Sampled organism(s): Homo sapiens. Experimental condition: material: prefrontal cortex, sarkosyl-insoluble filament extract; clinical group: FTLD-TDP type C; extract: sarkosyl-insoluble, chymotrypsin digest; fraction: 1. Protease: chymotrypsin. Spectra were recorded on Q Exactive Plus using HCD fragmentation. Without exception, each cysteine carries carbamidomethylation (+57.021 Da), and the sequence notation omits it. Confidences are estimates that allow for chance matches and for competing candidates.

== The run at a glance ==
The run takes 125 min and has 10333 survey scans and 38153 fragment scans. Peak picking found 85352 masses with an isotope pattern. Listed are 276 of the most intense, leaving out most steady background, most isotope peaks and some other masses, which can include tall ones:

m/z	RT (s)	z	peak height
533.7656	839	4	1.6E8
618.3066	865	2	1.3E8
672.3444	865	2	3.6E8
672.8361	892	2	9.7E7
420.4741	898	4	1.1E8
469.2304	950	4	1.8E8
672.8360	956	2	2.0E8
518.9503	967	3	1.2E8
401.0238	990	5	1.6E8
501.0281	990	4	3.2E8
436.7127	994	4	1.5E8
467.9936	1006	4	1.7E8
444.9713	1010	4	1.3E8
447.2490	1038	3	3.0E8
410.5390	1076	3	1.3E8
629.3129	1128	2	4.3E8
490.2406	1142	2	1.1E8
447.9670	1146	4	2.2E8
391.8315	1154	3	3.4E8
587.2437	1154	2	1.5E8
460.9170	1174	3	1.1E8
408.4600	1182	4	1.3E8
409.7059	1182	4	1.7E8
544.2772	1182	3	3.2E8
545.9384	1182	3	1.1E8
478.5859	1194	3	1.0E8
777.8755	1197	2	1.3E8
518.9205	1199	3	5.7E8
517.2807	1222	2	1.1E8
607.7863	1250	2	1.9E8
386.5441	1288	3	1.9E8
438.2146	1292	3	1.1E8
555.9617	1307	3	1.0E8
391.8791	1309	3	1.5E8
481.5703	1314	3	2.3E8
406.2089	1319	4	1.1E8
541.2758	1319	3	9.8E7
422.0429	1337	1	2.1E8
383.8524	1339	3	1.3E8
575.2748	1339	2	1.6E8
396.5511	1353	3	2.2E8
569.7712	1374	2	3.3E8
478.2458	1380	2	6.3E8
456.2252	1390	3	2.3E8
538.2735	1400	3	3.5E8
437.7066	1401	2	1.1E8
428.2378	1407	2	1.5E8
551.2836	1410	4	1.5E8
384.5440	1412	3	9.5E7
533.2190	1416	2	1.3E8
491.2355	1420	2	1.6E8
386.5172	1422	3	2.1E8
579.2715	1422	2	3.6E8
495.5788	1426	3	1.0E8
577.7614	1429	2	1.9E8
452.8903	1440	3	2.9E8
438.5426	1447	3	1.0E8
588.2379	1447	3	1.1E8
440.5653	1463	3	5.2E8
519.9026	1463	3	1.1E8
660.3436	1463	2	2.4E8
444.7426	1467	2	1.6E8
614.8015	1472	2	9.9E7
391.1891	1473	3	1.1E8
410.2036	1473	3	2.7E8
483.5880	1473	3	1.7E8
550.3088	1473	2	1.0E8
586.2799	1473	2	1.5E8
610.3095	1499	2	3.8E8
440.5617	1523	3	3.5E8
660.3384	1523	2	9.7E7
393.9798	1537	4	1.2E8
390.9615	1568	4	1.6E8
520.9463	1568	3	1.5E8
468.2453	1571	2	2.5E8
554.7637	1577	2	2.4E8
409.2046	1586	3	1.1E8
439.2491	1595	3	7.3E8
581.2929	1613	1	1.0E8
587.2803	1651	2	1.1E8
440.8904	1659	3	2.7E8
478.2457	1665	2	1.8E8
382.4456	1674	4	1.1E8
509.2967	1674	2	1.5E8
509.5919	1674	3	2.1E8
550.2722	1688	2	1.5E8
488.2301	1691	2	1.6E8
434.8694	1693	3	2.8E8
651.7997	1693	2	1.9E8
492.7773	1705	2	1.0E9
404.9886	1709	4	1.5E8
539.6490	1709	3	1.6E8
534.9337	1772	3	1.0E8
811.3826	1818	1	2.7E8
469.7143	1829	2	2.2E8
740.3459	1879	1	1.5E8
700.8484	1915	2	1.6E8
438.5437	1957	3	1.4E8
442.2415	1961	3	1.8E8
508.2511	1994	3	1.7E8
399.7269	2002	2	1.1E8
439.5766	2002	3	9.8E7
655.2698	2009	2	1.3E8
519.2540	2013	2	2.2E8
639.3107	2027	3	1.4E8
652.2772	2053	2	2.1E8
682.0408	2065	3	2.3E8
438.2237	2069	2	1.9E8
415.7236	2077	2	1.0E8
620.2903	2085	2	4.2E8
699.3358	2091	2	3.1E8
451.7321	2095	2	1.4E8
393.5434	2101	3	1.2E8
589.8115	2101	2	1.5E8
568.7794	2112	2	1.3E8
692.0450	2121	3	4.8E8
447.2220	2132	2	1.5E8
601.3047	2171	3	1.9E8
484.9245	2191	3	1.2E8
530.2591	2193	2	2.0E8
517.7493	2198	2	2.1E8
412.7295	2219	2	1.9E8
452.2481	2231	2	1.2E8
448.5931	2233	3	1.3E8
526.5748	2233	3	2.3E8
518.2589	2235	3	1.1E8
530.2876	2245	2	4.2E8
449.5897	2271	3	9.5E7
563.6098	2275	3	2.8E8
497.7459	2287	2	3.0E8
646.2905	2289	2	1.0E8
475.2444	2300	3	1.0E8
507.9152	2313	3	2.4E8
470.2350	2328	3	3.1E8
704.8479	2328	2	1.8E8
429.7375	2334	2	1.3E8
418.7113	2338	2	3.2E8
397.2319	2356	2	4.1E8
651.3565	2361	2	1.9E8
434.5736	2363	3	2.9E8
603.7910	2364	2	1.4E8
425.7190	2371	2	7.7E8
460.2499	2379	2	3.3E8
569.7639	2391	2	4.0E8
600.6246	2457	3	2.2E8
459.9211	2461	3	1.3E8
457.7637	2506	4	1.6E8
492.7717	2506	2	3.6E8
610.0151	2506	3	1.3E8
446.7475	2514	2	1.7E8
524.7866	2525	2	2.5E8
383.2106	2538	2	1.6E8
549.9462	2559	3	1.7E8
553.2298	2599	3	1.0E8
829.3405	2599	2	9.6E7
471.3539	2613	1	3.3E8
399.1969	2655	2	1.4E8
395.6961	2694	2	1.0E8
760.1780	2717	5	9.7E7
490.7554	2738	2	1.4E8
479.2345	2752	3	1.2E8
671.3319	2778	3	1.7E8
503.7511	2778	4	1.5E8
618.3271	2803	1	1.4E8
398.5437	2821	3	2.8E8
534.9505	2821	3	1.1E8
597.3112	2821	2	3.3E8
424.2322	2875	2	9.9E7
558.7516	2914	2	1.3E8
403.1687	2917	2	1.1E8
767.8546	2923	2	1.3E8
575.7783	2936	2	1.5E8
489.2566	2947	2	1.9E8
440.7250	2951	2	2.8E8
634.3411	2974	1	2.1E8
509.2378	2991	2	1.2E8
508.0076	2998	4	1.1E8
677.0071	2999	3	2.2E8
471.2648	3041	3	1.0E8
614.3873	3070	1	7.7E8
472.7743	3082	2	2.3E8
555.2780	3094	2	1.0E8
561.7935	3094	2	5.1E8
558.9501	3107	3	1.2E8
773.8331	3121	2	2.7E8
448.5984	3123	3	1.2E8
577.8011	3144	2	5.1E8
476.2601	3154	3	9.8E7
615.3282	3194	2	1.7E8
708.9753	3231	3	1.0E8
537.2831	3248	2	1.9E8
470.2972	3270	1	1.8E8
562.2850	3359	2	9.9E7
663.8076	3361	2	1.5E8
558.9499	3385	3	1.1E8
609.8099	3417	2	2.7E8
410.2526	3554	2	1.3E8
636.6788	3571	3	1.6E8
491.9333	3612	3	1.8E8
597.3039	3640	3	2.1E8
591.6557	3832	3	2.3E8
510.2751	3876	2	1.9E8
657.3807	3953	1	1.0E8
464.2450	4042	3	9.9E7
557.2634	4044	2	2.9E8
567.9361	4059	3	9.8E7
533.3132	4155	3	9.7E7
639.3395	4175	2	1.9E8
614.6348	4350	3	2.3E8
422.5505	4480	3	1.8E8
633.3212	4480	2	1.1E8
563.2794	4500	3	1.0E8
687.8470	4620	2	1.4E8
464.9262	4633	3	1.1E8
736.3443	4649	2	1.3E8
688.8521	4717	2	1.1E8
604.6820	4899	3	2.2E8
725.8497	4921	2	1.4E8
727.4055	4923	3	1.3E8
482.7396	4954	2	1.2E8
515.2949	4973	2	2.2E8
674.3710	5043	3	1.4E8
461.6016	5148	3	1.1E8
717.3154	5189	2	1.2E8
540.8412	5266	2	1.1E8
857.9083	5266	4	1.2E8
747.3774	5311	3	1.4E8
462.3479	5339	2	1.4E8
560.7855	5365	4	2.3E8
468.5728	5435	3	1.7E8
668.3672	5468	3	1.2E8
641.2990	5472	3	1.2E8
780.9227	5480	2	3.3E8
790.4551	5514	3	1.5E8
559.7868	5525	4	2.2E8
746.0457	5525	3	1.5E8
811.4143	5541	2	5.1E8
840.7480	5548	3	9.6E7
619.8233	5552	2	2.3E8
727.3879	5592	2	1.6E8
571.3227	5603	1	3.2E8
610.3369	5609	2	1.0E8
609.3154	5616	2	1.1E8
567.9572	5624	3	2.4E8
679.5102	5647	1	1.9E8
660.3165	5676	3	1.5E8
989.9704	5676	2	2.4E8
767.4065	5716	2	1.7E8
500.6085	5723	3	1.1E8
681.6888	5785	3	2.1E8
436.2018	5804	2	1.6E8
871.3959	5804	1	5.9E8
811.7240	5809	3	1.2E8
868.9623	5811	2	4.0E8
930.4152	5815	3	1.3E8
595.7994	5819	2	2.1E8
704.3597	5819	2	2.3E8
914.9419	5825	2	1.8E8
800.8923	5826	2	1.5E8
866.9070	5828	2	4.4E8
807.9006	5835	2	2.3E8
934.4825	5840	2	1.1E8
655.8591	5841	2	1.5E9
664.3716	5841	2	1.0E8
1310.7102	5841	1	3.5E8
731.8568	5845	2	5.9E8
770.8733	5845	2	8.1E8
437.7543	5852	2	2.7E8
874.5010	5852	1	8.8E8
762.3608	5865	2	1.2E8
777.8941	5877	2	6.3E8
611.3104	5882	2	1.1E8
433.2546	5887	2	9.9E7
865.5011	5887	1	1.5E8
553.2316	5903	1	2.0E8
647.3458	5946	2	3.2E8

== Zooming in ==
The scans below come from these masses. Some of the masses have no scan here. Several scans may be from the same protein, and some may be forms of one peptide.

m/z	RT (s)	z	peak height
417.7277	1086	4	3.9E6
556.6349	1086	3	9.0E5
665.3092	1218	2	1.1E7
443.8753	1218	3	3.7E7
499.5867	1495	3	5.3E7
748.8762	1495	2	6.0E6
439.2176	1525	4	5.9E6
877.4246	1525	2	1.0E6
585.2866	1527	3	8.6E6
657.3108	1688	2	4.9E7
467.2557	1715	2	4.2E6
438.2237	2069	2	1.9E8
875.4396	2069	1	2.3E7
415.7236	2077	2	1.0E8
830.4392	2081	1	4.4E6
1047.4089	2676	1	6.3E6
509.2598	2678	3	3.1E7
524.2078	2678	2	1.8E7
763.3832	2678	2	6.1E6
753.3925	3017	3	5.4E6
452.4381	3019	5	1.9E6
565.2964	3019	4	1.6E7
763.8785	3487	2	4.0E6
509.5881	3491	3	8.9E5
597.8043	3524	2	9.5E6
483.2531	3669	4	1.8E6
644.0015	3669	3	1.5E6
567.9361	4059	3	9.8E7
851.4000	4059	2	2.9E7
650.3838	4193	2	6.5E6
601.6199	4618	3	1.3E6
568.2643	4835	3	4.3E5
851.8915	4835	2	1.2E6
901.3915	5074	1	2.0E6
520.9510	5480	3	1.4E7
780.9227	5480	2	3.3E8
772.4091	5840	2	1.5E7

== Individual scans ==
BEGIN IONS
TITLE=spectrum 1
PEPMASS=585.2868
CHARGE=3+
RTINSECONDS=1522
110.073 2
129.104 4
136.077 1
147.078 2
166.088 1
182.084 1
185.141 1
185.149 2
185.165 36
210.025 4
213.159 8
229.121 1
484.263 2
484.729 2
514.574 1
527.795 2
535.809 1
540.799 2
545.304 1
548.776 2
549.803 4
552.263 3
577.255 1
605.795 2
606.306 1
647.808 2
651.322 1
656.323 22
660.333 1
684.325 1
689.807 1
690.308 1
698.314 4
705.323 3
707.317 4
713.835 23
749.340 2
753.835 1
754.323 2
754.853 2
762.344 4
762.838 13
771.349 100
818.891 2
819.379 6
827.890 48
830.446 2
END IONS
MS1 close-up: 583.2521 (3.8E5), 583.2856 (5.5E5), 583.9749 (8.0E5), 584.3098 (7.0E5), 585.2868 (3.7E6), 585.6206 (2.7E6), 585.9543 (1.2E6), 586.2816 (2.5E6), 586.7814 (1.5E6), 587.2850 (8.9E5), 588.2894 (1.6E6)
Fragment assignments:
- imm(H), 110.073
- y1, 147.078
- a2, 185.165
- b2, 213.159
- y4, 545.304
- y8++, 548.776
- y13+++, 552.263
- y9++, 605.795
- y10-NH3++, 647.808
- y10++, 656.323
- y11-NH3++, 705.323
- y11++, 713.835
- y12-H2O++, 762.344
- y12-NH3++, 762.838
- y12++, 771.349
- y13-H2O++, 818.891
- y13-NH3++, 819.379
- y13++, 827.890
- y6, 830.446
Match: VLDDTNHERERLEQ
Estimated confidence: 0.99
Protein: 2',3'-cyclic-nucleotide 3'-phosphodiesterase (CNP, P09543)

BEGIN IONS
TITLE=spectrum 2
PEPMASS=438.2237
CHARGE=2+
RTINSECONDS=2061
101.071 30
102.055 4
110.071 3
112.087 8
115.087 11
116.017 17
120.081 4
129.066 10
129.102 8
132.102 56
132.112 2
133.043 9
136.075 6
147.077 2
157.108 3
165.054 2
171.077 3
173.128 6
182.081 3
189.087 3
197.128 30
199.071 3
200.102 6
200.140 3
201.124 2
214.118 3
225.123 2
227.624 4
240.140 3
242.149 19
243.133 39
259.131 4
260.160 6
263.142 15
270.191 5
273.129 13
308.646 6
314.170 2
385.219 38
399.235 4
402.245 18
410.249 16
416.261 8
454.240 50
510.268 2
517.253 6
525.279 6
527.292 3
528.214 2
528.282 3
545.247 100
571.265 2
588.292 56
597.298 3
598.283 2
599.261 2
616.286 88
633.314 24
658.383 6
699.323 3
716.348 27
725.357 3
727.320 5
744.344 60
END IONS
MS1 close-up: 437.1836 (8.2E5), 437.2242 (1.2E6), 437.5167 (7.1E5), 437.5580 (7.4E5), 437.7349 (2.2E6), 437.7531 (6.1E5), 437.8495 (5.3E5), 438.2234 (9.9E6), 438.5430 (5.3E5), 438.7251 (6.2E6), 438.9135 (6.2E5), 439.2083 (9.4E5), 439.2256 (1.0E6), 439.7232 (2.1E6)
Fragment assignments:
- imm(Q), 101.071
- imm(R-NH3), 112.087
- y1, 132.102
- imm(C(cam)), 133.043
- internal-AQ, 200.102
- y2-H2O, 242.149
- y2-NH3, 243.133
- y2, 260.160
- b2, 270.191
- b4++, 273.129
- b5++, 308.646
- y3-NH3, 314.170
- b3, 385.219
- a4, 517.253
- b4, 545.247
- a5, 588.292
- b5-NH3, 599.261
- b5, 616.286
- a6, 716.348
- b6-NH3, 727.320
- b6, 744.344
Match: RLDCAQL
Estimated confidence: 0.85
Lower-ranked matches: something unlisted (prob. 0.15)
Protein: 2',3'-cyclic-nucleotide 3'-phosphodiesterase (CNP, P09543)

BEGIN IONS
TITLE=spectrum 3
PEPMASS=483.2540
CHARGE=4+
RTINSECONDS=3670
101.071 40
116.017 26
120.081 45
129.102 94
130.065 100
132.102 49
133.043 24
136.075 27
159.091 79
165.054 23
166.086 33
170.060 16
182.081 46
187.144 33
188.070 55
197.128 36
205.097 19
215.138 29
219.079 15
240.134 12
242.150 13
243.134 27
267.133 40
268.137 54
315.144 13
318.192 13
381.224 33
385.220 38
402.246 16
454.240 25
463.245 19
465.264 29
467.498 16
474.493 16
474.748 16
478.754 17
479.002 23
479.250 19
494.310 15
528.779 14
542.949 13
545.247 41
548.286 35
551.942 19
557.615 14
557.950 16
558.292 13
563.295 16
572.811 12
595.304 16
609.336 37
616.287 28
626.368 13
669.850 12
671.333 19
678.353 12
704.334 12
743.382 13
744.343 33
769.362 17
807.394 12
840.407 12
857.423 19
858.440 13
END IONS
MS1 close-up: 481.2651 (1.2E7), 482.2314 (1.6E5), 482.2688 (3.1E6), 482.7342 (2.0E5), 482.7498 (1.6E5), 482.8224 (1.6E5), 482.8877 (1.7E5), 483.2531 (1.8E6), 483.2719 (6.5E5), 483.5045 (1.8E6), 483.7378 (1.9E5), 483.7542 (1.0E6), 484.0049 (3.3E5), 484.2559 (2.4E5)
Against scan 2, this peptide measures about 1054.55 Da heavier. Shared peaks include scan 2's b3, b4, b5, b6 and y1.
Fragment assignments:
- imm(Q), 101.071
- y1, 132.102
- imm(C(cam)), 133.043
- imm(W), 159.091
- y2-H2O, 242.150
- y2-NH3, 243.134
- b3, 385.220
- precursor-H2O++++, 478.754
- precursor-NH3++++, 479.002
- precursor-NH3++++ M+1, 479.250
- y8-NH3++, 528.779
- b4, 545.247
- b13+++, 557.615
- b13+++ M+1, 557.950
- b5, 616.287
- b11-H2O++, 669.850
- b6, 744.343
- b7-NH3, 840.407
- b7, 857.423
Match: RLDCAQLKEKNQWQL
Estimated confidence: 0.99
Protein: 2',3'-cyclic-nucleotide 3'-phosphodiesterase (CNP, P09543)

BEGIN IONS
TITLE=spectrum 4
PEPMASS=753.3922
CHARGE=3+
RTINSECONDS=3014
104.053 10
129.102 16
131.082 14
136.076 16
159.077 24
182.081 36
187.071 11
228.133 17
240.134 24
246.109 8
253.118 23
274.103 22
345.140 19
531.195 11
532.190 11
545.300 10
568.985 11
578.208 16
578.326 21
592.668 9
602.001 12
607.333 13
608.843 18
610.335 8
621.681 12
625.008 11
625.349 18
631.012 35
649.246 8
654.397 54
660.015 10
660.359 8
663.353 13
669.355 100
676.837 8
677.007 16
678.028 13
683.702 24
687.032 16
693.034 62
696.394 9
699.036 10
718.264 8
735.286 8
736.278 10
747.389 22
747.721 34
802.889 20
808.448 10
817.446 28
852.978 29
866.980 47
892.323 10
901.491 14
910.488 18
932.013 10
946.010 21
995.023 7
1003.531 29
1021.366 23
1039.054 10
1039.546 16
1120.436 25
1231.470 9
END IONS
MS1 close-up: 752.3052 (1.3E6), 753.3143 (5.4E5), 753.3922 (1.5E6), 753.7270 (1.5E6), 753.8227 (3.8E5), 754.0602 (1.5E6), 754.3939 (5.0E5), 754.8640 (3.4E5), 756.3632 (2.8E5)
Fragment assignments:
- imm(M), 104.053
- imm(Y), 136.076
- y1, 182.081
- y2, 253.118
- internal-DGT, 274.103
- internal-SADA, 345.140
- b10++, 608.843
- b6, 654.397
- precursor-H2O+++, 747.389
- precursor-NH3+++, 747.721
- y14++, 802.889
- b14-H2O++, 808.448
- b14++, 817.446
- b15++, 866.980
- b16-H2O++, 901.491
- b16++, 910.488
- b17++, 946.010
- b18-NH3++, 995.023
- b18++, 1003.531
- b19++, 1039.054
- b19++ M+1, 1039.546
Match: ARVIVDKYRDGTKMVSADAY
Estimated confidence: 0.90
Protein: 2',3'-cyclic-nucleotide 3'-phosphodiesterase (CNP, P09543)

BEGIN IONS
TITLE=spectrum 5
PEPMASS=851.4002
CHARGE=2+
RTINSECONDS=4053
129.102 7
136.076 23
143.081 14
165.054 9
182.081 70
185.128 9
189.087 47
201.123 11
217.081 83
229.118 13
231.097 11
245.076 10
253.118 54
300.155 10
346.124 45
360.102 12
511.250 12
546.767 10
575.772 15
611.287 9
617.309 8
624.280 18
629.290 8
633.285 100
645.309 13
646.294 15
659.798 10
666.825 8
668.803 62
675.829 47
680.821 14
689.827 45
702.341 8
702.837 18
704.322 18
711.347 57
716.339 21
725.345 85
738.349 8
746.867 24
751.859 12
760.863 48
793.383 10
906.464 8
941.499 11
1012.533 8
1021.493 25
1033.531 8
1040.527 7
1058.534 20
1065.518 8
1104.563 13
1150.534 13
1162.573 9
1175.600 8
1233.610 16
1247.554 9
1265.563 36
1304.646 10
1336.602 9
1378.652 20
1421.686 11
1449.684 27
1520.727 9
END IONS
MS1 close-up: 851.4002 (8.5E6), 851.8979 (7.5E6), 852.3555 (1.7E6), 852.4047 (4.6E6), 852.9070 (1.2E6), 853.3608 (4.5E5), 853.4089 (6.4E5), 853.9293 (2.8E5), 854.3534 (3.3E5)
Fragment assignments:
- imm(Y), 136.076
- internal-AA, 143.081
- y1, 182.081
- internal-LA, 185.128
- a2, 189.087
- internal-LD-CO, 201.123
- b2, 217.081
- internal-LD, 229.118
- internal-DE, 245.076
- y2, 253.118
- internal-DLA, 300.155
- b3, 346.124
- internal-DED, 360.102
- b8++, 511.250
- b9++, 575.772
- b10-H2O++, 624.280
- b10++, 633.285
- b11-H2O++, 680.821
- b11++, 689.827
- b12-H2O++, 716.339
- b12++, 725.345
- b13-H2O++, 751.859
- b13++, 760.863
- b6, 793.383
- b7, 906.464
- b8, 1021.493
- y9, 1065.518
- b9, 1150.534
- y10-H2O, 1175.600
- b10-H2O, 1247.554
- b10, 1265.563
- b11, 1378.652
- a12, 1421.686
- b12, 1449.684
- b13, 1520.727
Match: SEEYKRLDEDLAAY
Estimated confidence: 0.99
Protein: 2',3'-cyclic-nucleotide 3'-phosphodiesterase (CNP, P09543)

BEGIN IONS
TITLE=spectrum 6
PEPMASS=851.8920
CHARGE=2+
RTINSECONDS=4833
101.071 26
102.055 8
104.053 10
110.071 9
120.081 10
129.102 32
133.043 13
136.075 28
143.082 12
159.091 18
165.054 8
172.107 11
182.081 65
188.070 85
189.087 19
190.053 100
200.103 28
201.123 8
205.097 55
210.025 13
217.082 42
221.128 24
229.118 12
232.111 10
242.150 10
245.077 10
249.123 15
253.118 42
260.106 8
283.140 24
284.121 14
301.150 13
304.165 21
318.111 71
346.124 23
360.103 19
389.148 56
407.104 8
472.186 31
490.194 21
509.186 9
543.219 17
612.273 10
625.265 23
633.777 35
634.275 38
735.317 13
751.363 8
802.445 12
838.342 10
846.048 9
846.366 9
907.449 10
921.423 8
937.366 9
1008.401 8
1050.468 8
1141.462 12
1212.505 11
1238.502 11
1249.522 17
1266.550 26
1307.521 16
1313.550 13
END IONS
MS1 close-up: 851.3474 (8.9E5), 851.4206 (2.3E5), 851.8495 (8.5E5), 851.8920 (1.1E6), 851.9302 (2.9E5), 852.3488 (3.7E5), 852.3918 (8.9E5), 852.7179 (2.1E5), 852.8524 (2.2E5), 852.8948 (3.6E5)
Against scan 5, the neutral mass is about 0.98 Da heavier. The peaks in common include scan 5's b2, b3, y1 and y2. Shifted by that mass, divided by the ion's charge: that scan's b7 to 907.449, b10 to 1266.550, b10++ to 633.777.
Fragment assignments:
- imm(E), 102.055
- imm(Y), 136.075
- y1, 182.081
- a2, 189.087
- b2, 217.082
- y2, 253.118
- b3, 346.124
- internal-DED, 360.103
- b4, 509.186
- b10-NH3++, 625.265
- b10++, 633.777
- b10++ M+1, 634.275
- b7, 907.449
- b10-NH3, 1249.522
- b10, 1266.550
Match: SEEYKR[Deamidated]LDEDLAAY
Estimated confidence: 0.90
Protein: 2',3'-cyclic-nucleotide 3'-phosphodiesterase (CNP, P09543)

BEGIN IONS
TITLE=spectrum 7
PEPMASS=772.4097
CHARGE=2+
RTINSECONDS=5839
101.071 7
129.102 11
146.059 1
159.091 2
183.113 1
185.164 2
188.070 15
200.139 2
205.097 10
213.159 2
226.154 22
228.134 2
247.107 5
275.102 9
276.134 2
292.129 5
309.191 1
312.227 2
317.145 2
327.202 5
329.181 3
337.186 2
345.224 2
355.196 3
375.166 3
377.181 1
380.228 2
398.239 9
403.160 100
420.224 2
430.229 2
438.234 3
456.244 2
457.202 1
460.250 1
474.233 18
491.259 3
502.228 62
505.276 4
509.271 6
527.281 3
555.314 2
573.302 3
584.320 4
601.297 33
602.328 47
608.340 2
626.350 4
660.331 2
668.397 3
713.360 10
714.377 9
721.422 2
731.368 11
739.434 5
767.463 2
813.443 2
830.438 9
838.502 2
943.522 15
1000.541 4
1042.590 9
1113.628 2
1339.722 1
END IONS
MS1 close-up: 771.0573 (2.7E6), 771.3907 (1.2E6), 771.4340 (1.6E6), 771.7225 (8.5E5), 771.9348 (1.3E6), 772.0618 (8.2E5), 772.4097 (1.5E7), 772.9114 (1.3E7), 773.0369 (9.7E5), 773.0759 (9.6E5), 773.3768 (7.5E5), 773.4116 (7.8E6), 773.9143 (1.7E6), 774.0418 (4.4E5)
Fragment assignments:
- imm(Q), 101.071
- imm(W), 159.091
- internal-VL-CO, 185.164
- internal-QV-CO, 200.139
- y1, 205.097
- internal-VL, 213.159
- internal-PK, 226.154
- internal-QV, 228.134
- a2, 247.107
- b2, 275.102
- y2, 276.134
- internal-YQ, 292.129
- internal-VVL, 312.227
- internal-QVV, 327.202
- internal-EPK-H2O, 337.186
- internal-EPK, 355.196
- a3, 375.166
- y3, 377.181
- internal-PKTA, 398.239
- b3, 403.160
- internal-EPKT, 456.244
- a4, 474.233
- b4, 502.228
- y4, 505.276
- a5, 573.302
- b10++, 584.320
- b5, 601.297
- y5, 602.328
- y6-H2O, 713.360
- b6, 714.377
- y6, 731.368
- b7, 813.443
- y7, 830.438
- y8, 943.522
- y9, 1042.590
- b12, 1339.722
Match: [Gln->pyro-Glu]-QYQVVLVEPKTAW
Estimated confidence: 0.99
Protein: 2',3'-cyclic-nucleotide 3'-phosphodiesterase (CNP, P09543)

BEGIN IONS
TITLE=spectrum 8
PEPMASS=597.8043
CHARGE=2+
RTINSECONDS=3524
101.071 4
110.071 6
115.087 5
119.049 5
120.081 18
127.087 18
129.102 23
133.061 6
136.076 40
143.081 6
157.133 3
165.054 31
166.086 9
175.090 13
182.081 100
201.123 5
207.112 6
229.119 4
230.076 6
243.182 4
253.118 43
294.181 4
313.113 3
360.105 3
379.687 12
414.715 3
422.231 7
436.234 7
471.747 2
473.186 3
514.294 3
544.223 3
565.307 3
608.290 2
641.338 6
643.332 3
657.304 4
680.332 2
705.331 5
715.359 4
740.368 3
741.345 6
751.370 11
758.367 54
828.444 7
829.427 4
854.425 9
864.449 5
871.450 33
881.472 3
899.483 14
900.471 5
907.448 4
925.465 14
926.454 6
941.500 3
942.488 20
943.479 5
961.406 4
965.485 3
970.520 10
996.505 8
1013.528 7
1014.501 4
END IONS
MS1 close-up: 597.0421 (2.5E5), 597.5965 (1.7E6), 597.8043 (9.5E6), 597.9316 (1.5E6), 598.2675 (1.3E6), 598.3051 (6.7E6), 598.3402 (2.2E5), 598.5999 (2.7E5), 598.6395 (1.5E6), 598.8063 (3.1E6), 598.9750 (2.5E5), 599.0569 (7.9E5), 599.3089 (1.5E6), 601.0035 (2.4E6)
Against scan 6, this peptide measures about 508.18 Da lighter. Recurring here: scan 6's y1 and y2. Shifted by that mass, divided by the ion's charge: that scan's b10 to 758.367 (b6 here), b10++ to 379.687 (b6++ here).
Fragment assignments:
- internal-AA-CO, 115.087
- imm(Y), 136.076
- internal-AA, 143.081
- y1, 182.081
- internal-LD-CO, 201.123
- internal-LD, 229.119
- y2, 253.118
- internal-DED, 360.105
- b6++, 379.687
- b8++, 471.747
- internal-LDED, 473.186
- b4, 514.294
- b6-NH3, 741.345
- b6, 758.367
- b7-NH3, 854.425
- b7, 871.450
- b8-NH3, 925.465
- b8, 942.488
- b9-NH3, 996.505
- b9, 1013.528
Match: KR[Deamidated]LDEDLAAY
Estimated confidence: 0.75
Lower-ranked matches: something unlisted (prob. 0.25)
Protein: 2',3'-cyclic-nucleotide 3'-phosphodiesterase (CNP, P09543), if the peptide is right

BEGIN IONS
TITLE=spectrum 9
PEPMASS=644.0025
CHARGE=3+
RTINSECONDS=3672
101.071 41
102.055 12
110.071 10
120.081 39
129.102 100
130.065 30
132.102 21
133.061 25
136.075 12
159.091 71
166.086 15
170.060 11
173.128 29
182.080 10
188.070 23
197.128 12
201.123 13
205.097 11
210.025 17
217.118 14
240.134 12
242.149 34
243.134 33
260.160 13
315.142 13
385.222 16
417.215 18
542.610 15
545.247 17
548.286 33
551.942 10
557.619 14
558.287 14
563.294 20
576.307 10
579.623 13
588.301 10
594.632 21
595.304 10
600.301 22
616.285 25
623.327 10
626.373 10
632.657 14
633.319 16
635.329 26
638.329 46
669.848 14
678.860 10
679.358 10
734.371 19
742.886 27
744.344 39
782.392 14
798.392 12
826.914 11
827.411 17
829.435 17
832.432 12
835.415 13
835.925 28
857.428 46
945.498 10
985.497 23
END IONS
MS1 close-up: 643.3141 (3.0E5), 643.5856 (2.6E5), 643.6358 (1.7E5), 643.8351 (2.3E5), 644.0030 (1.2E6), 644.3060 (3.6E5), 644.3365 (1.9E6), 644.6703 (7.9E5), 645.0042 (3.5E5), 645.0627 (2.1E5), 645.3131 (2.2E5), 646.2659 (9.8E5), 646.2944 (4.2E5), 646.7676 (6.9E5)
Same neutral mass as scan 3, at another charge and at about the same time. The peaks in common include that scan's b3, b4, b5, b6, b7 and y1.
Fragment assignments:
- imm(Q), 101.071
- imm(E), 102.055
- y1, 132.102
- imm(W), 159.091
- y2-H2O, 242.149
- y2-NH3, 243.134
- y2, 260.160
- b3, 385.222
- b4, 545.247
- b5, 616.285
- precursor-NH3+++, 638.329
- b11-H2O++, 669.848
- b11++, 678.860
- b11++ M+1, 679.358
- b12-NH3++, 734.371
- b12++, 742.886
- b6, 744.344
- b13-H2O++, 826.914
- b13-NH3++, 827.411
- a7, 829.435
- b13++, 835.925
- b7, 857.428
Match: RLDCAQLKEKNQWQL
Estimated confidence: 0.99
Protein: 2',3'-cyclic-nucleotide 3'-phosphodiesterase (CNP, P09543)

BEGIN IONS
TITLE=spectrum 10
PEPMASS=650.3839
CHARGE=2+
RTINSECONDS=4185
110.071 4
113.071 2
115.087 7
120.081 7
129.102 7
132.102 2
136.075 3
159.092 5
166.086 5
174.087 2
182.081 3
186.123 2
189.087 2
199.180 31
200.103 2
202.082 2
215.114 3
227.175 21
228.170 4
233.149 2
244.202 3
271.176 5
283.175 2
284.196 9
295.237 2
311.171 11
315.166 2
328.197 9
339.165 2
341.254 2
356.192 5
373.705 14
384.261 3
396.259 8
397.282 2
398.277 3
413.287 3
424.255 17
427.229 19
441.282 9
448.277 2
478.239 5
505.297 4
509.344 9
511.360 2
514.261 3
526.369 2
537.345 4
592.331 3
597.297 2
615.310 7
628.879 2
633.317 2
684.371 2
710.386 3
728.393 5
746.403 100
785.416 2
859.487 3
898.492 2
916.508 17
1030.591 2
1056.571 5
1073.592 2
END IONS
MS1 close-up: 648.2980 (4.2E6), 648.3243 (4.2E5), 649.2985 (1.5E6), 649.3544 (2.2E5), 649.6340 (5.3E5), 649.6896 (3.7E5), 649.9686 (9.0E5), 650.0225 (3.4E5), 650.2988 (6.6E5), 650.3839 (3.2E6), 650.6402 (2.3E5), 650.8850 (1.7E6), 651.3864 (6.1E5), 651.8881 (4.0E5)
Fragment assignments:
- y1, 132.102
- internal-GK, 186.123
- internal-ST, 189.087
- a2, 199.180
- internal-GSG, 202.082
- internal-R[Deamidated]G, 215.114
- b2, 227.175
- y2, 233.149
- internal-LR[Deamidated], 271.176
- internal-LR[Deamidated]G, 328.197
- y8++, 373.705
- b3, 384.261
- a4, 413.287
- b4-NH3, 424.255
- internal-PGSGK, 427.229
- b4, 441.282
- y4, 448.277
- y5, 505.297
- internal-PGSGKS, 514.261
- y6, 592.331
- y8-H2O, 728.393
- y8, 746.403
- y9, 859.487
- y10-H2O, 898.492
- y10, 916.508
- y11-NH3, 1056.571
- y11, 1073.592
Match: ILR[Deamidated]GLPGSGKSTL
Estimated confidence: 0.90
Protein: 2',3'-cyclic-nucleotide 3'-phosphodiesterase (CNP, P09543)

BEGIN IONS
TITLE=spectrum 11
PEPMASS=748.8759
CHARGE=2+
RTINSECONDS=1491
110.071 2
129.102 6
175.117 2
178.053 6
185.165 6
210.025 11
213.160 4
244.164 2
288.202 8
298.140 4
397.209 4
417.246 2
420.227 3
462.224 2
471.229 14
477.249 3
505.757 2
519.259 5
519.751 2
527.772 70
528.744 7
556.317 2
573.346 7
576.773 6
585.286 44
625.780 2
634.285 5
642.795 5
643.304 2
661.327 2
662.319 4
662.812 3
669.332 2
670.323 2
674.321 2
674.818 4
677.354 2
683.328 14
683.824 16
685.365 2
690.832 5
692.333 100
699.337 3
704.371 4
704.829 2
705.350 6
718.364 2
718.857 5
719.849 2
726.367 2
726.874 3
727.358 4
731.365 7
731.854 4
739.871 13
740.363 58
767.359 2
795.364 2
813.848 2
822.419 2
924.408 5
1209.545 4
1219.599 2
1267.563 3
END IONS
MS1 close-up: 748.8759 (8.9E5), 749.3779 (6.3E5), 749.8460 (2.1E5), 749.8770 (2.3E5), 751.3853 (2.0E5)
Against scan 1, this peptide measures about 257.10 Da lighter. Recurring here: scan 1's b2. Shifted by that mass, divided by the ion's charge: scan 1's y4 to 288.202 (y2 here), y6 to 573.346 (y4 here), y8++ to 420.227 (y6++ here), y9++ to 477.249 (y7++ here), y10++ to 527.772 (y8++ here).
Fragment assignments:
- imm(H), 110.071
- a2, 185.165
- b2, 213.160
- y2, 288.202
- y3, 417.246
- y6++, 420.227
- y7++, 477.249
- y8-NH3++, 519.259
- y8++, 527.772
- y4-NH3, 556.317
- y4, 573.346
- y9-NH3++, 576.773
- y9++, 585.286
- y10-NH3++, 634.285
- y10++, 642.795
- b11-H2O++, 674.321
- b11-NH3++, 674.818
- b11++, 683.328
- b11++ M+1, 683.824
- y5-NH3, 685.365
- y11-NH3++, 690.832
- y11++, 699.337
- precursor-H2O++, 739.871
- precursor-NH3++, 740.363
- b7, 795.364
- y6-NH3, 822.419
- b8, 924.408
- b10, 1209.545
- y10-NH3, 1267.563
Match: VLDDTNHERERL
Estimated confidence: 0.99
Protein: 2',3'-cyclic-nucleotide 3'-phosphodiesterase (CNP, P09543)

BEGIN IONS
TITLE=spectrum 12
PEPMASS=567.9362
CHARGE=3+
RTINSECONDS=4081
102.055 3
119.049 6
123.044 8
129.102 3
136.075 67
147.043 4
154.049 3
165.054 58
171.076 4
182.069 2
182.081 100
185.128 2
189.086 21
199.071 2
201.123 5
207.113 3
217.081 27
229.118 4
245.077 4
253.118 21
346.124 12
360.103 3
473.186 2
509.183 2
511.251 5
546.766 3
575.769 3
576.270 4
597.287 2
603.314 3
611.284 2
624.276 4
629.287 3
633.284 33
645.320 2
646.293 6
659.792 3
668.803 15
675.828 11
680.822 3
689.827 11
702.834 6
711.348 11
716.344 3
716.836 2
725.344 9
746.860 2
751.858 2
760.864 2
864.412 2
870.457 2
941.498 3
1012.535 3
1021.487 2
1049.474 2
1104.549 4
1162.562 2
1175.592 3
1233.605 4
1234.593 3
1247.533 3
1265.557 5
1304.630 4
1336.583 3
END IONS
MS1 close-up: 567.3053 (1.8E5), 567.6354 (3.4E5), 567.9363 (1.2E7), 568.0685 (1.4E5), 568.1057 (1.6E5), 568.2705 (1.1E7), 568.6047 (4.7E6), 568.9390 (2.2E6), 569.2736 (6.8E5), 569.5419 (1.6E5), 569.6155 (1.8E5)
The same neutral mass as scan 5, at another charge and at about the same time. The peaks in common include that scan's b9++, b10, b10++, b11++, b12++, b13++, y1 and y2.
Fragment assignments:
- imm(E), 102.055
- imm(Y), 136.075
- y1, 182.081
- internal-LA, 185.128
- a2, 189.086
- b2-H2O, 199.071
- internal-LD-CO, 201.123
- b2, 217.081
- internal-LD, 229.118
- internal-DE, 245.077
- y2, 253.118
- b3, 346.124
- internal-DED, 360.103
- internal-LDED, 473.186
- b4, 509.183
- b8++, 511.251
- b9++, 575.769
- b9++ M+1, 576.270
- b10-H2O++, 624.276
- b10++, 633.284
- b11-H2O++, 680.822
- b11++, 689.827
- b12-H2O++, 716.344
- b12-NH3++, 716.836
- b12++, 725.344
- b13-H2O++, 751.858
- b13++, 760.864
- b8, 1021.487
- y10-H2O, 1175.592
- b10, 1265.557
Match: SEEYKRLDEDLAAY
Estimated confidence: 0.99
Protein: 2',3'-cyclic-nucleotide 3'-phosphodiesterase (CNP, P09543)

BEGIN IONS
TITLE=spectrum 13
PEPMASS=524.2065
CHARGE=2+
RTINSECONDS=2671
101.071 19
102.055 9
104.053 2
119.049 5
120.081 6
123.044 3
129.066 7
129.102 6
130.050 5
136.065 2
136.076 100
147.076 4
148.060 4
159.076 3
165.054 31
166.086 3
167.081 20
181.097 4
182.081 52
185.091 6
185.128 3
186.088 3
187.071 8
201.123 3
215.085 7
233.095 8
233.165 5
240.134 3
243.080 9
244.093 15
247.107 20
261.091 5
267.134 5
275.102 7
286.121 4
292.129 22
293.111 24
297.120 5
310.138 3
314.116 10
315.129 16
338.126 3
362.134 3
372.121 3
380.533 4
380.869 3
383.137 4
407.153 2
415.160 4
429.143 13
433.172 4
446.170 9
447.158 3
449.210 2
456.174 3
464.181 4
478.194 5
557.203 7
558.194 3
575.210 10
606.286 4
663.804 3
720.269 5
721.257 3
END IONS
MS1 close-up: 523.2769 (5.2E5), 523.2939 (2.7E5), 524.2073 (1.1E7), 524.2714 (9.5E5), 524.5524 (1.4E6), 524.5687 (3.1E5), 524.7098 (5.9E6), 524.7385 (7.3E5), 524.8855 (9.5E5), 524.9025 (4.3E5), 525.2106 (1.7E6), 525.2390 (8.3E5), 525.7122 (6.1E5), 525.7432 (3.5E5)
Fragment assignments:
- imm(Q), 101.071
- a1, 102.055
- imm(M), 104.053
- imm(Y), 136.076
- internal-AD-CO, 159.076
- y1, 182.081
- internal-AD, 187.071
- a2, 233.095
- b2-H2O, 243.080
- internal-DQ, 244.093
- b2, 261.091
- y2-H2O, 292.129
- y2-NH3, 293.111
- y2, 310.138
- b3-H2O, 314.116
- internal-ADQ, 315.129
- internal-DQY, 407.153
- b4-H2O, 429.143
- internal-MADQ, 446.170
- b4, 447.158
- y3-NH3, 456.174
- internal-ADQY, 478.194
- b5-H2O, 557.203
- b5-NH3, 558.194
- b5, 575.210
- b6-H2O, 720.269
- b6-NH3, 721.257
Match: EMADQYQY
Estimated confidence: 0.99
Protein: 2',3'-cyclic-nucleotide 3'-phosphodiesterase (CNP, P09543)

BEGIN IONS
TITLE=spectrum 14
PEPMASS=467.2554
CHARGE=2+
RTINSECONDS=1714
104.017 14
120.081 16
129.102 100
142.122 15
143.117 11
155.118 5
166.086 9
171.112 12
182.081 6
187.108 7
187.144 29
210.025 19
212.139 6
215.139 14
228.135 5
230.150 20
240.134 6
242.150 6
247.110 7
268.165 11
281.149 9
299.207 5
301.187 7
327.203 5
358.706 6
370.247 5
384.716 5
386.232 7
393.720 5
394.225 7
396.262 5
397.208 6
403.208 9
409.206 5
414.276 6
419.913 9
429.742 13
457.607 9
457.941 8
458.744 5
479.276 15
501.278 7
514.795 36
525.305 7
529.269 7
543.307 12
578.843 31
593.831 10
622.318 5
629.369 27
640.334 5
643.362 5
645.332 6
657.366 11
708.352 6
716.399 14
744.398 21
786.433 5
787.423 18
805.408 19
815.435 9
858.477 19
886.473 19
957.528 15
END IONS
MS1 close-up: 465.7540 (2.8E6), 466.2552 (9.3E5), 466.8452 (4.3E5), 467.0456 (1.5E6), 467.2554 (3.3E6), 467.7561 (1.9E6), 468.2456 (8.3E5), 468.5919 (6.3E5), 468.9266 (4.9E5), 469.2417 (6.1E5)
Fragment assignments:
- imm(F), 120.081
- y1, 166.086
- b6++, 327.203
- b7++, 384.716
- b4, 396.262
- y7++, 403.208
- y3, 409.206
- precursor-NH3++, 458.744
- b5, 525.305
- y6, 708.352
- y7, 805.408
Match: KPGLEKDF
Estimated confidence: 0.90
Protein: 2',3'-cyclic-nucleotide 3'-phosphodiesterase (CNP, P09543)

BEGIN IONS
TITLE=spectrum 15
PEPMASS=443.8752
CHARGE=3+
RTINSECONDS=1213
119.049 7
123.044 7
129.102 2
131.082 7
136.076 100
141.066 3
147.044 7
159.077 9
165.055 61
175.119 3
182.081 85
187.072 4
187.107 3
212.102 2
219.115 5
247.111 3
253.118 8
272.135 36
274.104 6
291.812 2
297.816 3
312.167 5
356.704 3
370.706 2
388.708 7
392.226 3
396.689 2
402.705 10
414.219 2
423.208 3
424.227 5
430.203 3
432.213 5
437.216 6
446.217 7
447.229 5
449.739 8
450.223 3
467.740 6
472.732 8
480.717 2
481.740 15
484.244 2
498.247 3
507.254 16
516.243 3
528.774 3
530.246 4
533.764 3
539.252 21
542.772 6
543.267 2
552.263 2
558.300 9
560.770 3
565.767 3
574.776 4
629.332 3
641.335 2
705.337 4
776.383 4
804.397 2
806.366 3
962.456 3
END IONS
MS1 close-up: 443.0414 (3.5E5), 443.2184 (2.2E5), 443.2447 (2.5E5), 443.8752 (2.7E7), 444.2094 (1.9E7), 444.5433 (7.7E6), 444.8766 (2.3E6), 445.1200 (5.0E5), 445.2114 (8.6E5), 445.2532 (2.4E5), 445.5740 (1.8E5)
Against scan 4, this peptide measures about 928.55 Da lighter. The peaks in common include that scan's y1 and y2. Shifted by that mass, divided by the ion's charge: scan 4's b15++ to 402.705 (b7++ here), b16++ to 446.217 (b8++ here), b17++ to 481.740 (b9++ here), b18++ to 539.252 (b10++ here), b19++ to 574.776 (b11++ here).
Fragment assignments:
- internal-GT-CO, 131.082
- imm(Y), 136.076
- internal-GT-H2O, 141.066
- internal-GT, 159.077
- y1, 182.081
- internal-AD, 187.072
- internal-VS, 187.107
- internal-M[Oxidation]V-CO, 219.115
- internal-M[Oxidation]V, 247.111
- y2, 253.118
- b2, 272.135
- internal-DGT, 274.104
- b7++, 402.705
- b4, 430.203
- b8-H2O++, 437.216
- b8++, 446.217
- b9-H2O++, 472.732
- b9++, 481.740
- b10-H2O++, 530.246
- b10++, 539.252
- b5, 558.300
- b11-H2O++, 565.767
- b11++, 574.776
- b6-CH4SO, 641.335
- b6, 705.337
- b7, 804.397
Match: RDGTKM[Oxidation]VSADAY
Estimated confidence: 0.99
Protein: 2',3'-cyclic-nucleotide 3'-phosphodiesterase (CNP, P09543)

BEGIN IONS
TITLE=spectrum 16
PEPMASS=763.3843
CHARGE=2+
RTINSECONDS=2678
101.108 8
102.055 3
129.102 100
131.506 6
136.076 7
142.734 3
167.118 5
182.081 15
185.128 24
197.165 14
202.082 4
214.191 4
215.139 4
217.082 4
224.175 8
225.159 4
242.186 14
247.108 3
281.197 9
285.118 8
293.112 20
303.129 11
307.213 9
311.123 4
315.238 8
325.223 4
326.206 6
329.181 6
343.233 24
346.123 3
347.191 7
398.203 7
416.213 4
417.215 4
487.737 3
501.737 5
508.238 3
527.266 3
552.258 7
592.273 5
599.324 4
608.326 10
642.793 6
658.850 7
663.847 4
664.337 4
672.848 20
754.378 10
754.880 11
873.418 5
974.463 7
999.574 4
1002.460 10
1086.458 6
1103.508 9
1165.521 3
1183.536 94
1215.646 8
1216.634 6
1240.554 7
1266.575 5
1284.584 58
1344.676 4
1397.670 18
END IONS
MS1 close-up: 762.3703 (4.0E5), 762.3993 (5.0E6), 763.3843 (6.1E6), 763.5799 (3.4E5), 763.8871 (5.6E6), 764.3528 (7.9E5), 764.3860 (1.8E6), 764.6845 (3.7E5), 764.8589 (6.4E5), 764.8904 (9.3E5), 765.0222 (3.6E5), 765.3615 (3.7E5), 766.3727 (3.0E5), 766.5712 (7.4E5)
Fragment assignments:
- a1, 101.108
- imm(E), 102.055
- imm(Y), 136.076
- y1, 182.081
- a2, 214.191
- internal-IT, 215.139
- internal-SE, 217.082
- b2-H2O, 224.175
- b2-NH3, 225.159
- b2, 242.186
- y2-H2O, 293.112
- y2, 311.123
- a3, 315.238
- b3-H2O, 325.223
- b3-NH3, 326.206
- b3, 343.233
- internal-SEE, 346.123
- y11++, 592.273
- b12-H2O++, 599.324
- b12++, 608.326
- y12++, 642.793
- b13-H2O++, 663.847
- b13-NH3++, 664.337
- b13++, 672.848
- precursor-H2O++, 754.378
- precursor-H2O++ M+1, 754.880
- b10, 999.574
- y11-H2O, 1165.521
- y11, 1183.536
- b12, 1215.646
- y12-H2O, 1266.575
- y12, 1284.584
- y13, 1397.670
Match: KITPGARGAFSEEY
Estimated confidence: 0.90
Protein: 2',3'-cyclic-nucleotide 3'-phosphodiesterase (CNP, P09543)

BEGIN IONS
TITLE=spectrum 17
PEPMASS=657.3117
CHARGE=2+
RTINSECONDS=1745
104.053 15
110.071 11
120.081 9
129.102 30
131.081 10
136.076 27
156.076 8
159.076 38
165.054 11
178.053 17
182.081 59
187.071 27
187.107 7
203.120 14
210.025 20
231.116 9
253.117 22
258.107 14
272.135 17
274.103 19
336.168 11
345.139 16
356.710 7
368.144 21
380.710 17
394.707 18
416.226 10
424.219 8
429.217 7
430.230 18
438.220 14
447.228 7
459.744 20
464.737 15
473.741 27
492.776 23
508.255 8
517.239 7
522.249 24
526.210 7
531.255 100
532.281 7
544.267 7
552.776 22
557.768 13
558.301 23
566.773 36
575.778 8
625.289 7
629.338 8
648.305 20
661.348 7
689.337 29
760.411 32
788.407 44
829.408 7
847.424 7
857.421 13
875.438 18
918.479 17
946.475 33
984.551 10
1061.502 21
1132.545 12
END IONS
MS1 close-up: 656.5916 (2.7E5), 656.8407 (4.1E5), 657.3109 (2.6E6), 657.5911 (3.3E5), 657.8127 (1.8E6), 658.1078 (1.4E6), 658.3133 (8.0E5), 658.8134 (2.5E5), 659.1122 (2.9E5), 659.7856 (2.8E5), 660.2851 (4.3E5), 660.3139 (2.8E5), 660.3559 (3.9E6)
Relative to scan 15, the neutral mass is about 15.99 Da lighter. Shared peaks include that scan's b2, b5, y1 and y2. Moved by the same mass, divided by the ion's charge: that scan's b6 to 689.337, b7 to 788.407, b7++ to 394.707, b8++ to 438.220, b9++ to 473.741.
Fragment assignments:
- imm(M), 104.053
- internal-GT-CO, 131.081
- imm(Y), 136.076
- internal-GT, 159.076
- y1, 182.081
- internal-AD, 187.071
- internal-VS, 187.107
- internal-MV-CO, 203.120
- internal-MV, 231.116
- y2, 253.117
- internal-ADA, 258.107
- b2, 272.135
- internal-DGT, 274.103
- b6-H2O++, 336.168
- internal-SADA, 345.139
- y3, 368.144
- b7++, 394.707
- b8-H2O++, 429.217
- b8++, 438.220
- b9-H2O++, 464.737
- b9++, 473.741
- b10-H2O++, 522.249
- y5, 526.210
- b10++, 531.255
- b11-H2O++, 557.768
- b5, 558.301
- b11++, 566.773
- precursor-H2O++, 648.305
- a6, 661.348
- b6, 689.337
- a7, 760.411
- b7, 788.407
- b8-H2O, 857.421
- b8, 875.438
- a9, 918.479
- b9, 946.475
- b10, 1061.502
- b11, 1132.545
Match: RDGTKMVSADAY
Estimated confidence: 0.99
Protein: 2',3'-cyclic-nucleotide 3'-phosphodiesterase (CNP, P09543)

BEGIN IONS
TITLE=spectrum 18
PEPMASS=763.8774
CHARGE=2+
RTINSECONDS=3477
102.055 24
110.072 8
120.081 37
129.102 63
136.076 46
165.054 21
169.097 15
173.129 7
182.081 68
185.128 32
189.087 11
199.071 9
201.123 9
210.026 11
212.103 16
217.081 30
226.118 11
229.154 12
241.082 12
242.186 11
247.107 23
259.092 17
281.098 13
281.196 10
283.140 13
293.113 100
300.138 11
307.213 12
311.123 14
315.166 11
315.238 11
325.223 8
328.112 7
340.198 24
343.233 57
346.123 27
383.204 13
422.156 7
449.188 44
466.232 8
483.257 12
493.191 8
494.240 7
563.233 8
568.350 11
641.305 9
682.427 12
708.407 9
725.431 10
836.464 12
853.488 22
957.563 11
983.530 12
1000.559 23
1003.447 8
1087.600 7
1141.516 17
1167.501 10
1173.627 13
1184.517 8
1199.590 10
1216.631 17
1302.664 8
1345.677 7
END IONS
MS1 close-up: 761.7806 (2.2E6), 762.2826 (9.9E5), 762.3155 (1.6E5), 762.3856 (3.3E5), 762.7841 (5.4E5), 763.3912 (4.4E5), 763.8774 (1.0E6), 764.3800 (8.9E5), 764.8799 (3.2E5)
Against scan 16, the neutral mass is about 0.99 Da heavier. The peaks in common include scan 16's b2, b3, y1 and y2. Moved by the same mass: that scan's b10 to 1000.559, b12 to 1216.631, y11 to 1184.517.
Fragment assignments:
- imm(E), 102.055
- imm(F), 120.081
- imm(Y), 136.076
- y1, 182.081
- internal-SE-CO, 189.087
- internal-SE-H2O, 199.071
- internal-SE, 217.081
- internal-PGA, 226.118
- internal-EE-H2O, 241.082
- b2, 242.186
- internal-EE, 259.092
- y2-H2O, 293.113
- y2, 311.123
- a3, 315.238
- b3-H2O, 325.223
- internal-SEE-H2O, 328.112
- b3, 343.233
- internal-SEE, 346.123
- internal-PGAR[Deamidated], 383.204
- y3-H2O, 422.156
- internal-FSEE, 493.191
- b6, 568.350
- b7-NH3, 708.407
- b7, 725.431
- b9-NH3, 836.464
- b9, 853.488
- b10-NH3, 983.530
- b10, 1000.559
- b11, 1087.600
- y11-NH3, 1167.501
- y11, 1184.517
- b12, 1216.631
- b13, 1345.677
Match: KITPGAR[Deamidated]GAFSEEY
Estimated confidence: 0.90
Protein: 2',3'-cyclic-nucleotide 3'-phosphodiesterase (CNP, P09543)

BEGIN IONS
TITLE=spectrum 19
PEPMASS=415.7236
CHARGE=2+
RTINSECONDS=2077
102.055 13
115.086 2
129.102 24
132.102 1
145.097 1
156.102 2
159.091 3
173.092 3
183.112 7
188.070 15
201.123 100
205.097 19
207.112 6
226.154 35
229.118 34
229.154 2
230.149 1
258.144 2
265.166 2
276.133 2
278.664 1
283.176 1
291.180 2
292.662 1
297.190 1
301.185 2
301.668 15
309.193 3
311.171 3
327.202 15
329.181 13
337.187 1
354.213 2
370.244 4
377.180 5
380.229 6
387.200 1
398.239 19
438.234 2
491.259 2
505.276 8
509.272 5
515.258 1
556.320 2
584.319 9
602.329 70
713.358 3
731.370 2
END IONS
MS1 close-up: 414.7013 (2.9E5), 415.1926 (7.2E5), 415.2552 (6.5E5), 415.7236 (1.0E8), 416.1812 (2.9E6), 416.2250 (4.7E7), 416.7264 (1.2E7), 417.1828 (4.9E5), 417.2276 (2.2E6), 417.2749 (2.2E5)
Against scan 7, the neutral mass is about 713.37 Da lighter. The peaks in common include scan 7's y1, y2, y3, y4, y5 and y6.
Fragment assignments:
- imm(E), 102.055
- internal-TA-CO, 145.097
- imm(W), 159.091
- internal-TA, 173.092
- a2, 201.123
- y1, 205.097
- internal-PK, 226.154
- b2, 229.118
- internal-KT, 230.149
- y2, 276.133
- internal-KTA-H2O, 283.176
- y5-H2O++, 292.662
- internal-KTA, 301.185
- y5++, 301.668
- internal-PKT-H2O, 309.193
- internal-PKT, 327.202
- y3, 377.180
- internal-PKTA, 398.239
- y4, 505.276
- y5-H2O, 584.319
- y5, 602.329
- y6-H2O, 713.358
- y6, 731.370
Match: VEPKTAW
Estimated confidence: 0.99
Protein: 2',3'-cyclic-nucleotide 3'-phosphodiesterase (CNP, P09543)

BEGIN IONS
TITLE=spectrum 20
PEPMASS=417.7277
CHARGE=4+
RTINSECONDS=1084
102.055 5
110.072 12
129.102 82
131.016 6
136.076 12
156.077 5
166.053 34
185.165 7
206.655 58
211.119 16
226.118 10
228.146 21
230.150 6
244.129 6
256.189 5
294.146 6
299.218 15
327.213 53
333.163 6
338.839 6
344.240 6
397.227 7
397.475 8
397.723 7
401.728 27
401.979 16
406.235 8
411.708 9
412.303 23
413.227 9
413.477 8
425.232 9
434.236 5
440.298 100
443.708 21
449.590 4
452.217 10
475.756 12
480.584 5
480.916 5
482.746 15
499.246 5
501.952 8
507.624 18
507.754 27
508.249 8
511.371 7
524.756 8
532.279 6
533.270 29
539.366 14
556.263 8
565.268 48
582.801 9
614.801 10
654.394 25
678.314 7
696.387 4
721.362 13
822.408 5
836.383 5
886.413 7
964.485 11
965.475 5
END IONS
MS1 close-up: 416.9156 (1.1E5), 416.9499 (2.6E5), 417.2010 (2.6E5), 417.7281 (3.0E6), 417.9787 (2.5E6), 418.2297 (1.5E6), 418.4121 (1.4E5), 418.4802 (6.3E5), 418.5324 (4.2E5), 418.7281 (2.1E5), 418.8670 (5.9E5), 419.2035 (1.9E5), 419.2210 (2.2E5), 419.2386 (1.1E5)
Fragment assignments:
- y1-CH4SO, 102.055
- imm(Y), 136.076
- y1, 166.053
- b2-NH3, 211.119
- b2, 228.146
- y2-CH4SO, 230.150
- internal-DK, 244.129
- y2, 294.146
- a3, 299.218
- b3, 327.213
- y8+++, 338.839
- precursor-CH4SO++++, 401.728
- precursor-CH4SO++++ M+1, 401.979
- b10+++, 406.235
- y7-CH4SO++, 411.708
- a4, 412.303
- precursor-H2O++++, 413.227
- precursor-H2O++++ M+1, 413.477
- b4, 440.298
- y7++, 443.708
- y4, 452.217
- y8-CH4SO++, 475.756
- y8-NH3++, 499.246
- y8++, 507.754
- a5, 511.371
- y9-CH4SO++, 533.270
- b5, 539.366
- y9-H2O++, 556.263
- y9++, 565.268
- y10-CH4SO++, 582.801
- y10++, 614.801
- b6, 654.394
- y7-CH4SO, 822.408
- y7, 886.413
Match: ARVIVDKYRDGTKM[Oxidation]
Estimated confidence: 0.99
Protein: 2',3'-cyclic-nucleotide 3'-phosphodiesterase (CNP, P09543)

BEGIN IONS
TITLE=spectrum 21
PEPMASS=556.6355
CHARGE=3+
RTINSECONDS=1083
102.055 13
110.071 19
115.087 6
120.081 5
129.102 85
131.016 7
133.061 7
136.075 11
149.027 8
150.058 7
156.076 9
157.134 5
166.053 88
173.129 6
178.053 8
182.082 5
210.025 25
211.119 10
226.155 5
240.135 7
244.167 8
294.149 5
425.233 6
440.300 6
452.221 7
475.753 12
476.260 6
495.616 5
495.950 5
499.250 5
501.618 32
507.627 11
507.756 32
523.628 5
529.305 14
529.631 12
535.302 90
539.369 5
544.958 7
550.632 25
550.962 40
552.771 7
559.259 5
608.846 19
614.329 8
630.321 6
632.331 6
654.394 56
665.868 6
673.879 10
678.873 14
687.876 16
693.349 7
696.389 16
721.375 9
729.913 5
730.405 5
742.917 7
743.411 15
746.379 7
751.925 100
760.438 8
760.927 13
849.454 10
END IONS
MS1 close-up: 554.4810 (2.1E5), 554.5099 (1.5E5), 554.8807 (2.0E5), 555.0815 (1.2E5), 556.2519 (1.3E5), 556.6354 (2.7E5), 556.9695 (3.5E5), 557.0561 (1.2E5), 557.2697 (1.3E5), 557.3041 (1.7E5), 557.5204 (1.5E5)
Same neutral mass as scan 20, in a different charge state and at about the same time. Recurring here: that scan's b4, b5, b6, y1, y2, y4 and y8++.
Fragment assignments:
- y1-CH4SO, 102.055
- imm(Y), 136.075
- y1, 166.053
- b2-NH3, 211.119
- y2, 294.149
- b4, 440.300
- y4, 452.221
- y8-NH3++, 499.250
- y8++, 507.756
- precursor-CH4SO+++, 535.302
- b5, 539.369
- precursor-H2O+++, 550.632
- precursor-NH3+++, 550.962
- b10++, 608.846
- b6, 654.394
- b12-H2O++, 678.873
- b12++, 687.876
- b13-H2O++, 742.917
- b13-NH3++, 743.411
- b13++, 751.925
Match: ARVIVDKYRDGTKM[Oxidation]
Estimated confidence: 0.90
Protein: 2',3'-cyclic-nucleotide 3'-phosphodiesterase (CNP, P09543)

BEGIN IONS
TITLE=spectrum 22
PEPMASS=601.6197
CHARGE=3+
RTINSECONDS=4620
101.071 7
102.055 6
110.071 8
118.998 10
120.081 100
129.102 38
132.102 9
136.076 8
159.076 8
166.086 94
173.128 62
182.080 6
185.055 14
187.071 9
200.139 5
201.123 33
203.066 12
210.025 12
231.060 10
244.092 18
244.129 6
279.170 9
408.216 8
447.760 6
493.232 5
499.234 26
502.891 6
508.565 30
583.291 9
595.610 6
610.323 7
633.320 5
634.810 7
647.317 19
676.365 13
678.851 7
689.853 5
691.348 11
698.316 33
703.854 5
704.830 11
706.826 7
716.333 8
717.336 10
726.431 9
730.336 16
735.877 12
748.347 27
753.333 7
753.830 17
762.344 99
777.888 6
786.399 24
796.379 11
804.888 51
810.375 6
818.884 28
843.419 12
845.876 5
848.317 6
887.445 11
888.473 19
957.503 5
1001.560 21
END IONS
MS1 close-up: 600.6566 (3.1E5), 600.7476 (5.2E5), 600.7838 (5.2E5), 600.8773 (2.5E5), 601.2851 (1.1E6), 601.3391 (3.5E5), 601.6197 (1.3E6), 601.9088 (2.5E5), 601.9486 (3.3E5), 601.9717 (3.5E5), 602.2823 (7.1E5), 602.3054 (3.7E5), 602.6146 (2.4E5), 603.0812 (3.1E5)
Fragment assignments:
- imm(Q), 101.071
- imm(E), 102.055
- imm(H), 110.071
- imm(F), 120.081
- y1, 166.086
- a2, 203.066
- b2, 231.060
- y2, 279.170
- precursor-NH3+++, 595.610
- y9++, 610.323
- y10++, 678.851
- b11++, 698.316
- y11++, 735.877
- b12-H2O++, 753.333
- b12-NH3++, 753.830
- b12++, 762.344
- y12-NH3++, 777.888
- y12++, 786.399
- b13-NH3++, 810.375
- b13++, 818.884
Match: DDTNHERERLEQLF picked at isotope +1
Estimated confidence: 0.99
Protein: 2',3'-cyclic-nucleotide 3'-phosphodiesterase (CNP, P09543)

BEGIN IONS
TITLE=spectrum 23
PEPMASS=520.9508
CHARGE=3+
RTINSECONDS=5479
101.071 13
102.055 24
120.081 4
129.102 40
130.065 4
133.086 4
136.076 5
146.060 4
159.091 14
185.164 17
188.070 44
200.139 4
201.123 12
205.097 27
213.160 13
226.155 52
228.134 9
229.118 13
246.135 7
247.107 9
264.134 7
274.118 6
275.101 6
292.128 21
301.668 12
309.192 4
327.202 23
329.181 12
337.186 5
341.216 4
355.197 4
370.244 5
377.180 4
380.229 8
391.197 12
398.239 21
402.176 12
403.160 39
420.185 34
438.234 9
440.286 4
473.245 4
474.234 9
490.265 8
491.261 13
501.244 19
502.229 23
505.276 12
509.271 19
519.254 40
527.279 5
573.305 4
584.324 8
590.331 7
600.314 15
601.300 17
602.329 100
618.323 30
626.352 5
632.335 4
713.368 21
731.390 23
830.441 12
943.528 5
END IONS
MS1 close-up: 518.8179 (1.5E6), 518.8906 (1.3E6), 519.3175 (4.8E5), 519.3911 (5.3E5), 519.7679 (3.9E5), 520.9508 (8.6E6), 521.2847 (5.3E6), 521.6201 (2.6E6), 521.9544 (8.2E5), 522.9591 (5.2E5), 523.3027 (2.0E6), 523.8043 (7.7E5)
Against scan 7, this peptide measures about 17.03 Da heavier. Shared peaks include that scan's y1, y3, y4, y5, y7 and y8. Shifted by that mass: that scan's b2 to 292.128, b3 to 420.185, b4 to 519.254, b5 to 618.323.
Fragment assignments:
- a1, 101.071
- imm(E), 102.055
- imm(Y), 136.076
- imm(W), 159.091
- internal-VL-CO, 185.164
- internal-QV-CO, 200.139
- internal-VE-CO, 201.123
- y1, 205.097
- internal-VL, 213.160
- internal-PK, 226.155
- internal-QV, 228.134
- internal-VE, 229.118
- a2, 264.134
- b2-H2O, 274.118
- b2-NH3, 275.101
- b2, 292.128
- y5++, 301.668
- internal-QVV, 327.202
- internal-EPK-H2O, 337.186
- internal-EPK, 355.197
- y3, 377.180
- internal-YQV, 391.197
- internal-PKTA, 398.239
- b3-H2O, 402.176
- b3-NH3, 403.160
- b3, 420.185
- internal-QVVL, 440.286
- internal-YQVV, 490.265
- a4, 491.261
- b4-H2O, 501.244
- b4-NH3, 502.229
- y4, 505.276
- b4, 519.254
- y5-H2O, 584.324
- a5, 590.331
- b5-H2O, 600.314
- b5-NH3, 601.300
- y5, 602.329
- b5, 618.323
- y11-H2O++, 626.352
- y7, 830.441
- y8, 943.528
Match: QYQVVLVEPKTAW
Estimated confidence: 0.99
Protein: 2',3'-cyclic-nucleotide 3'-phosphodiesterase (CNP, P09543)

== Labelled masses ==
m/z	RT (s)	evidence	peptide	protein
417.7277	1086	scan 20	ARVIVDKYRDGTKM[Oxidation]	CNP
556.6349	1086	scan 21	ARVIVDKYRDGTKM[Oxidation]	CNP
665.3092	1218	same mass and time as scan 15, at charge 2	RDGTKM[Oxidation]VSADAY	CNP
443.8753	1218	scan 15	RDGTKM[Oxidation]VSADAY	CNP
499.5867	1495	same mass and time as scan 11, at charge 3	VLDDTNHERERL	CNP
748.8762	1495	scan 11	VLDDTNHERERL	CNP
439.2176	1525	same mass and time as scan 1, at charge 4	VLDDTNHERERLEQ	CNP
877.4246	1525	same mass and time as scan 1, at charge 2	VLDDTNHERERLEQ	CNP
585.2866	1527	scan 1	VLDDTNHERERLEQ	CNP
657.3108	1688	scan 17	RDGTKMVSADAY	CNP
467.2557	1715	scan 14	KPGLEKDF	CNP
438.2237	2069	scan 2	RLDCAQL	CNP
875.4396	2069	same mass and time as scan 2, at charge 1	RLDCAQL	CNP
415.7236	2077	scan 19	VEPKTAW	CNP
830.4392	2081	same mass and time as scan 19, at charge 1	VEPKTAW	CNP
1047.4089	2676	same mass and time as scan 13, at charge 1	EMADQYQY	CNP
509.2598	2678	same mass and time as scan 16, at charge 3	KITPGARGAFSEEY	CNP
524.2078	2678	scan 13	EMADQYQY	CNP
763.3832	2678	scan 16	KITPGARGAFSEEY	CNP
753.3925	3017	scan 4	ARVIVDKYRDGTKMVSADAY	CNP
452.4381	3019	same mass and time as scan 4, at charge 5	ARVIVDKYRDGTKMVSADAY	CNP
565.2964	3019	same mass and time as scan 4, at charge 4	ARVIVDKYRDGTKMVSADAY	CNP
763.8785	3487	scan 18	KITPGAR[Deamidated]GAFSEEY	CNP
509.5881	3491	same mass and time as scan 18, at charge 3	KITPGAR[Deamidated]GAFSEEY	CNP
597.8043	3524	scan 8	KR[Deamidated]LDEDLAAY (uncertain)	CNP, if the peptide is right
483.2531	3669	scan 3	RLDCAQLKEKNQWQL	CNP
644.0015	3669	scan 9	RLDCAQLKEKNQWQL	CNP
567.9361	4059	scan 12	SEEYKRLDEDLAAY	CNP
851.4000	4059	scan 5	SEEYKRLDEDLAAY	CNP
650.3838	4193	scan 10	ILR[Deamidated]GLPGSGKSTL	CNP
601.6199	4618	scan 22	DDTNHERERLEQLF picked at isotope +1	CNP
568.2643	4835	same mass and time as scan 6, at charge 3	SEEYKR[Deamidated]LDEDLAAY	CNP
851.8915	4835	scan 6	SEEYKR[Deamidated]LDEDLAAY	CNP
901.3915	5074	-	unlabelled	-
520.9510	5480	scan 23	QYQVVLVEPKTAW	CNP
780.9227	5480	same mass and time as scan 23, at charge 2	QYQVVLVEPKTAW	CNP
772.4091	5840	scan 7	[Gln->pyro-Glu]-QYQVVLVEPKTAW	CNP

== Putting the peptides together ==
- Scans 1, 2, 3, 4, 5, 6, 7, 9, 10, 11, 12, 13, 14, 15, 16, 17, 18, 19, 20, 21, 22 and 23: 15 peptides of 2',3'-cyclic-nucleotide 3'-phosphodiesterase (CNP, P09543). These scans cover residues 54-110, 120-169 and 178-185 of its 421 residues. Scan 8 may belong here too.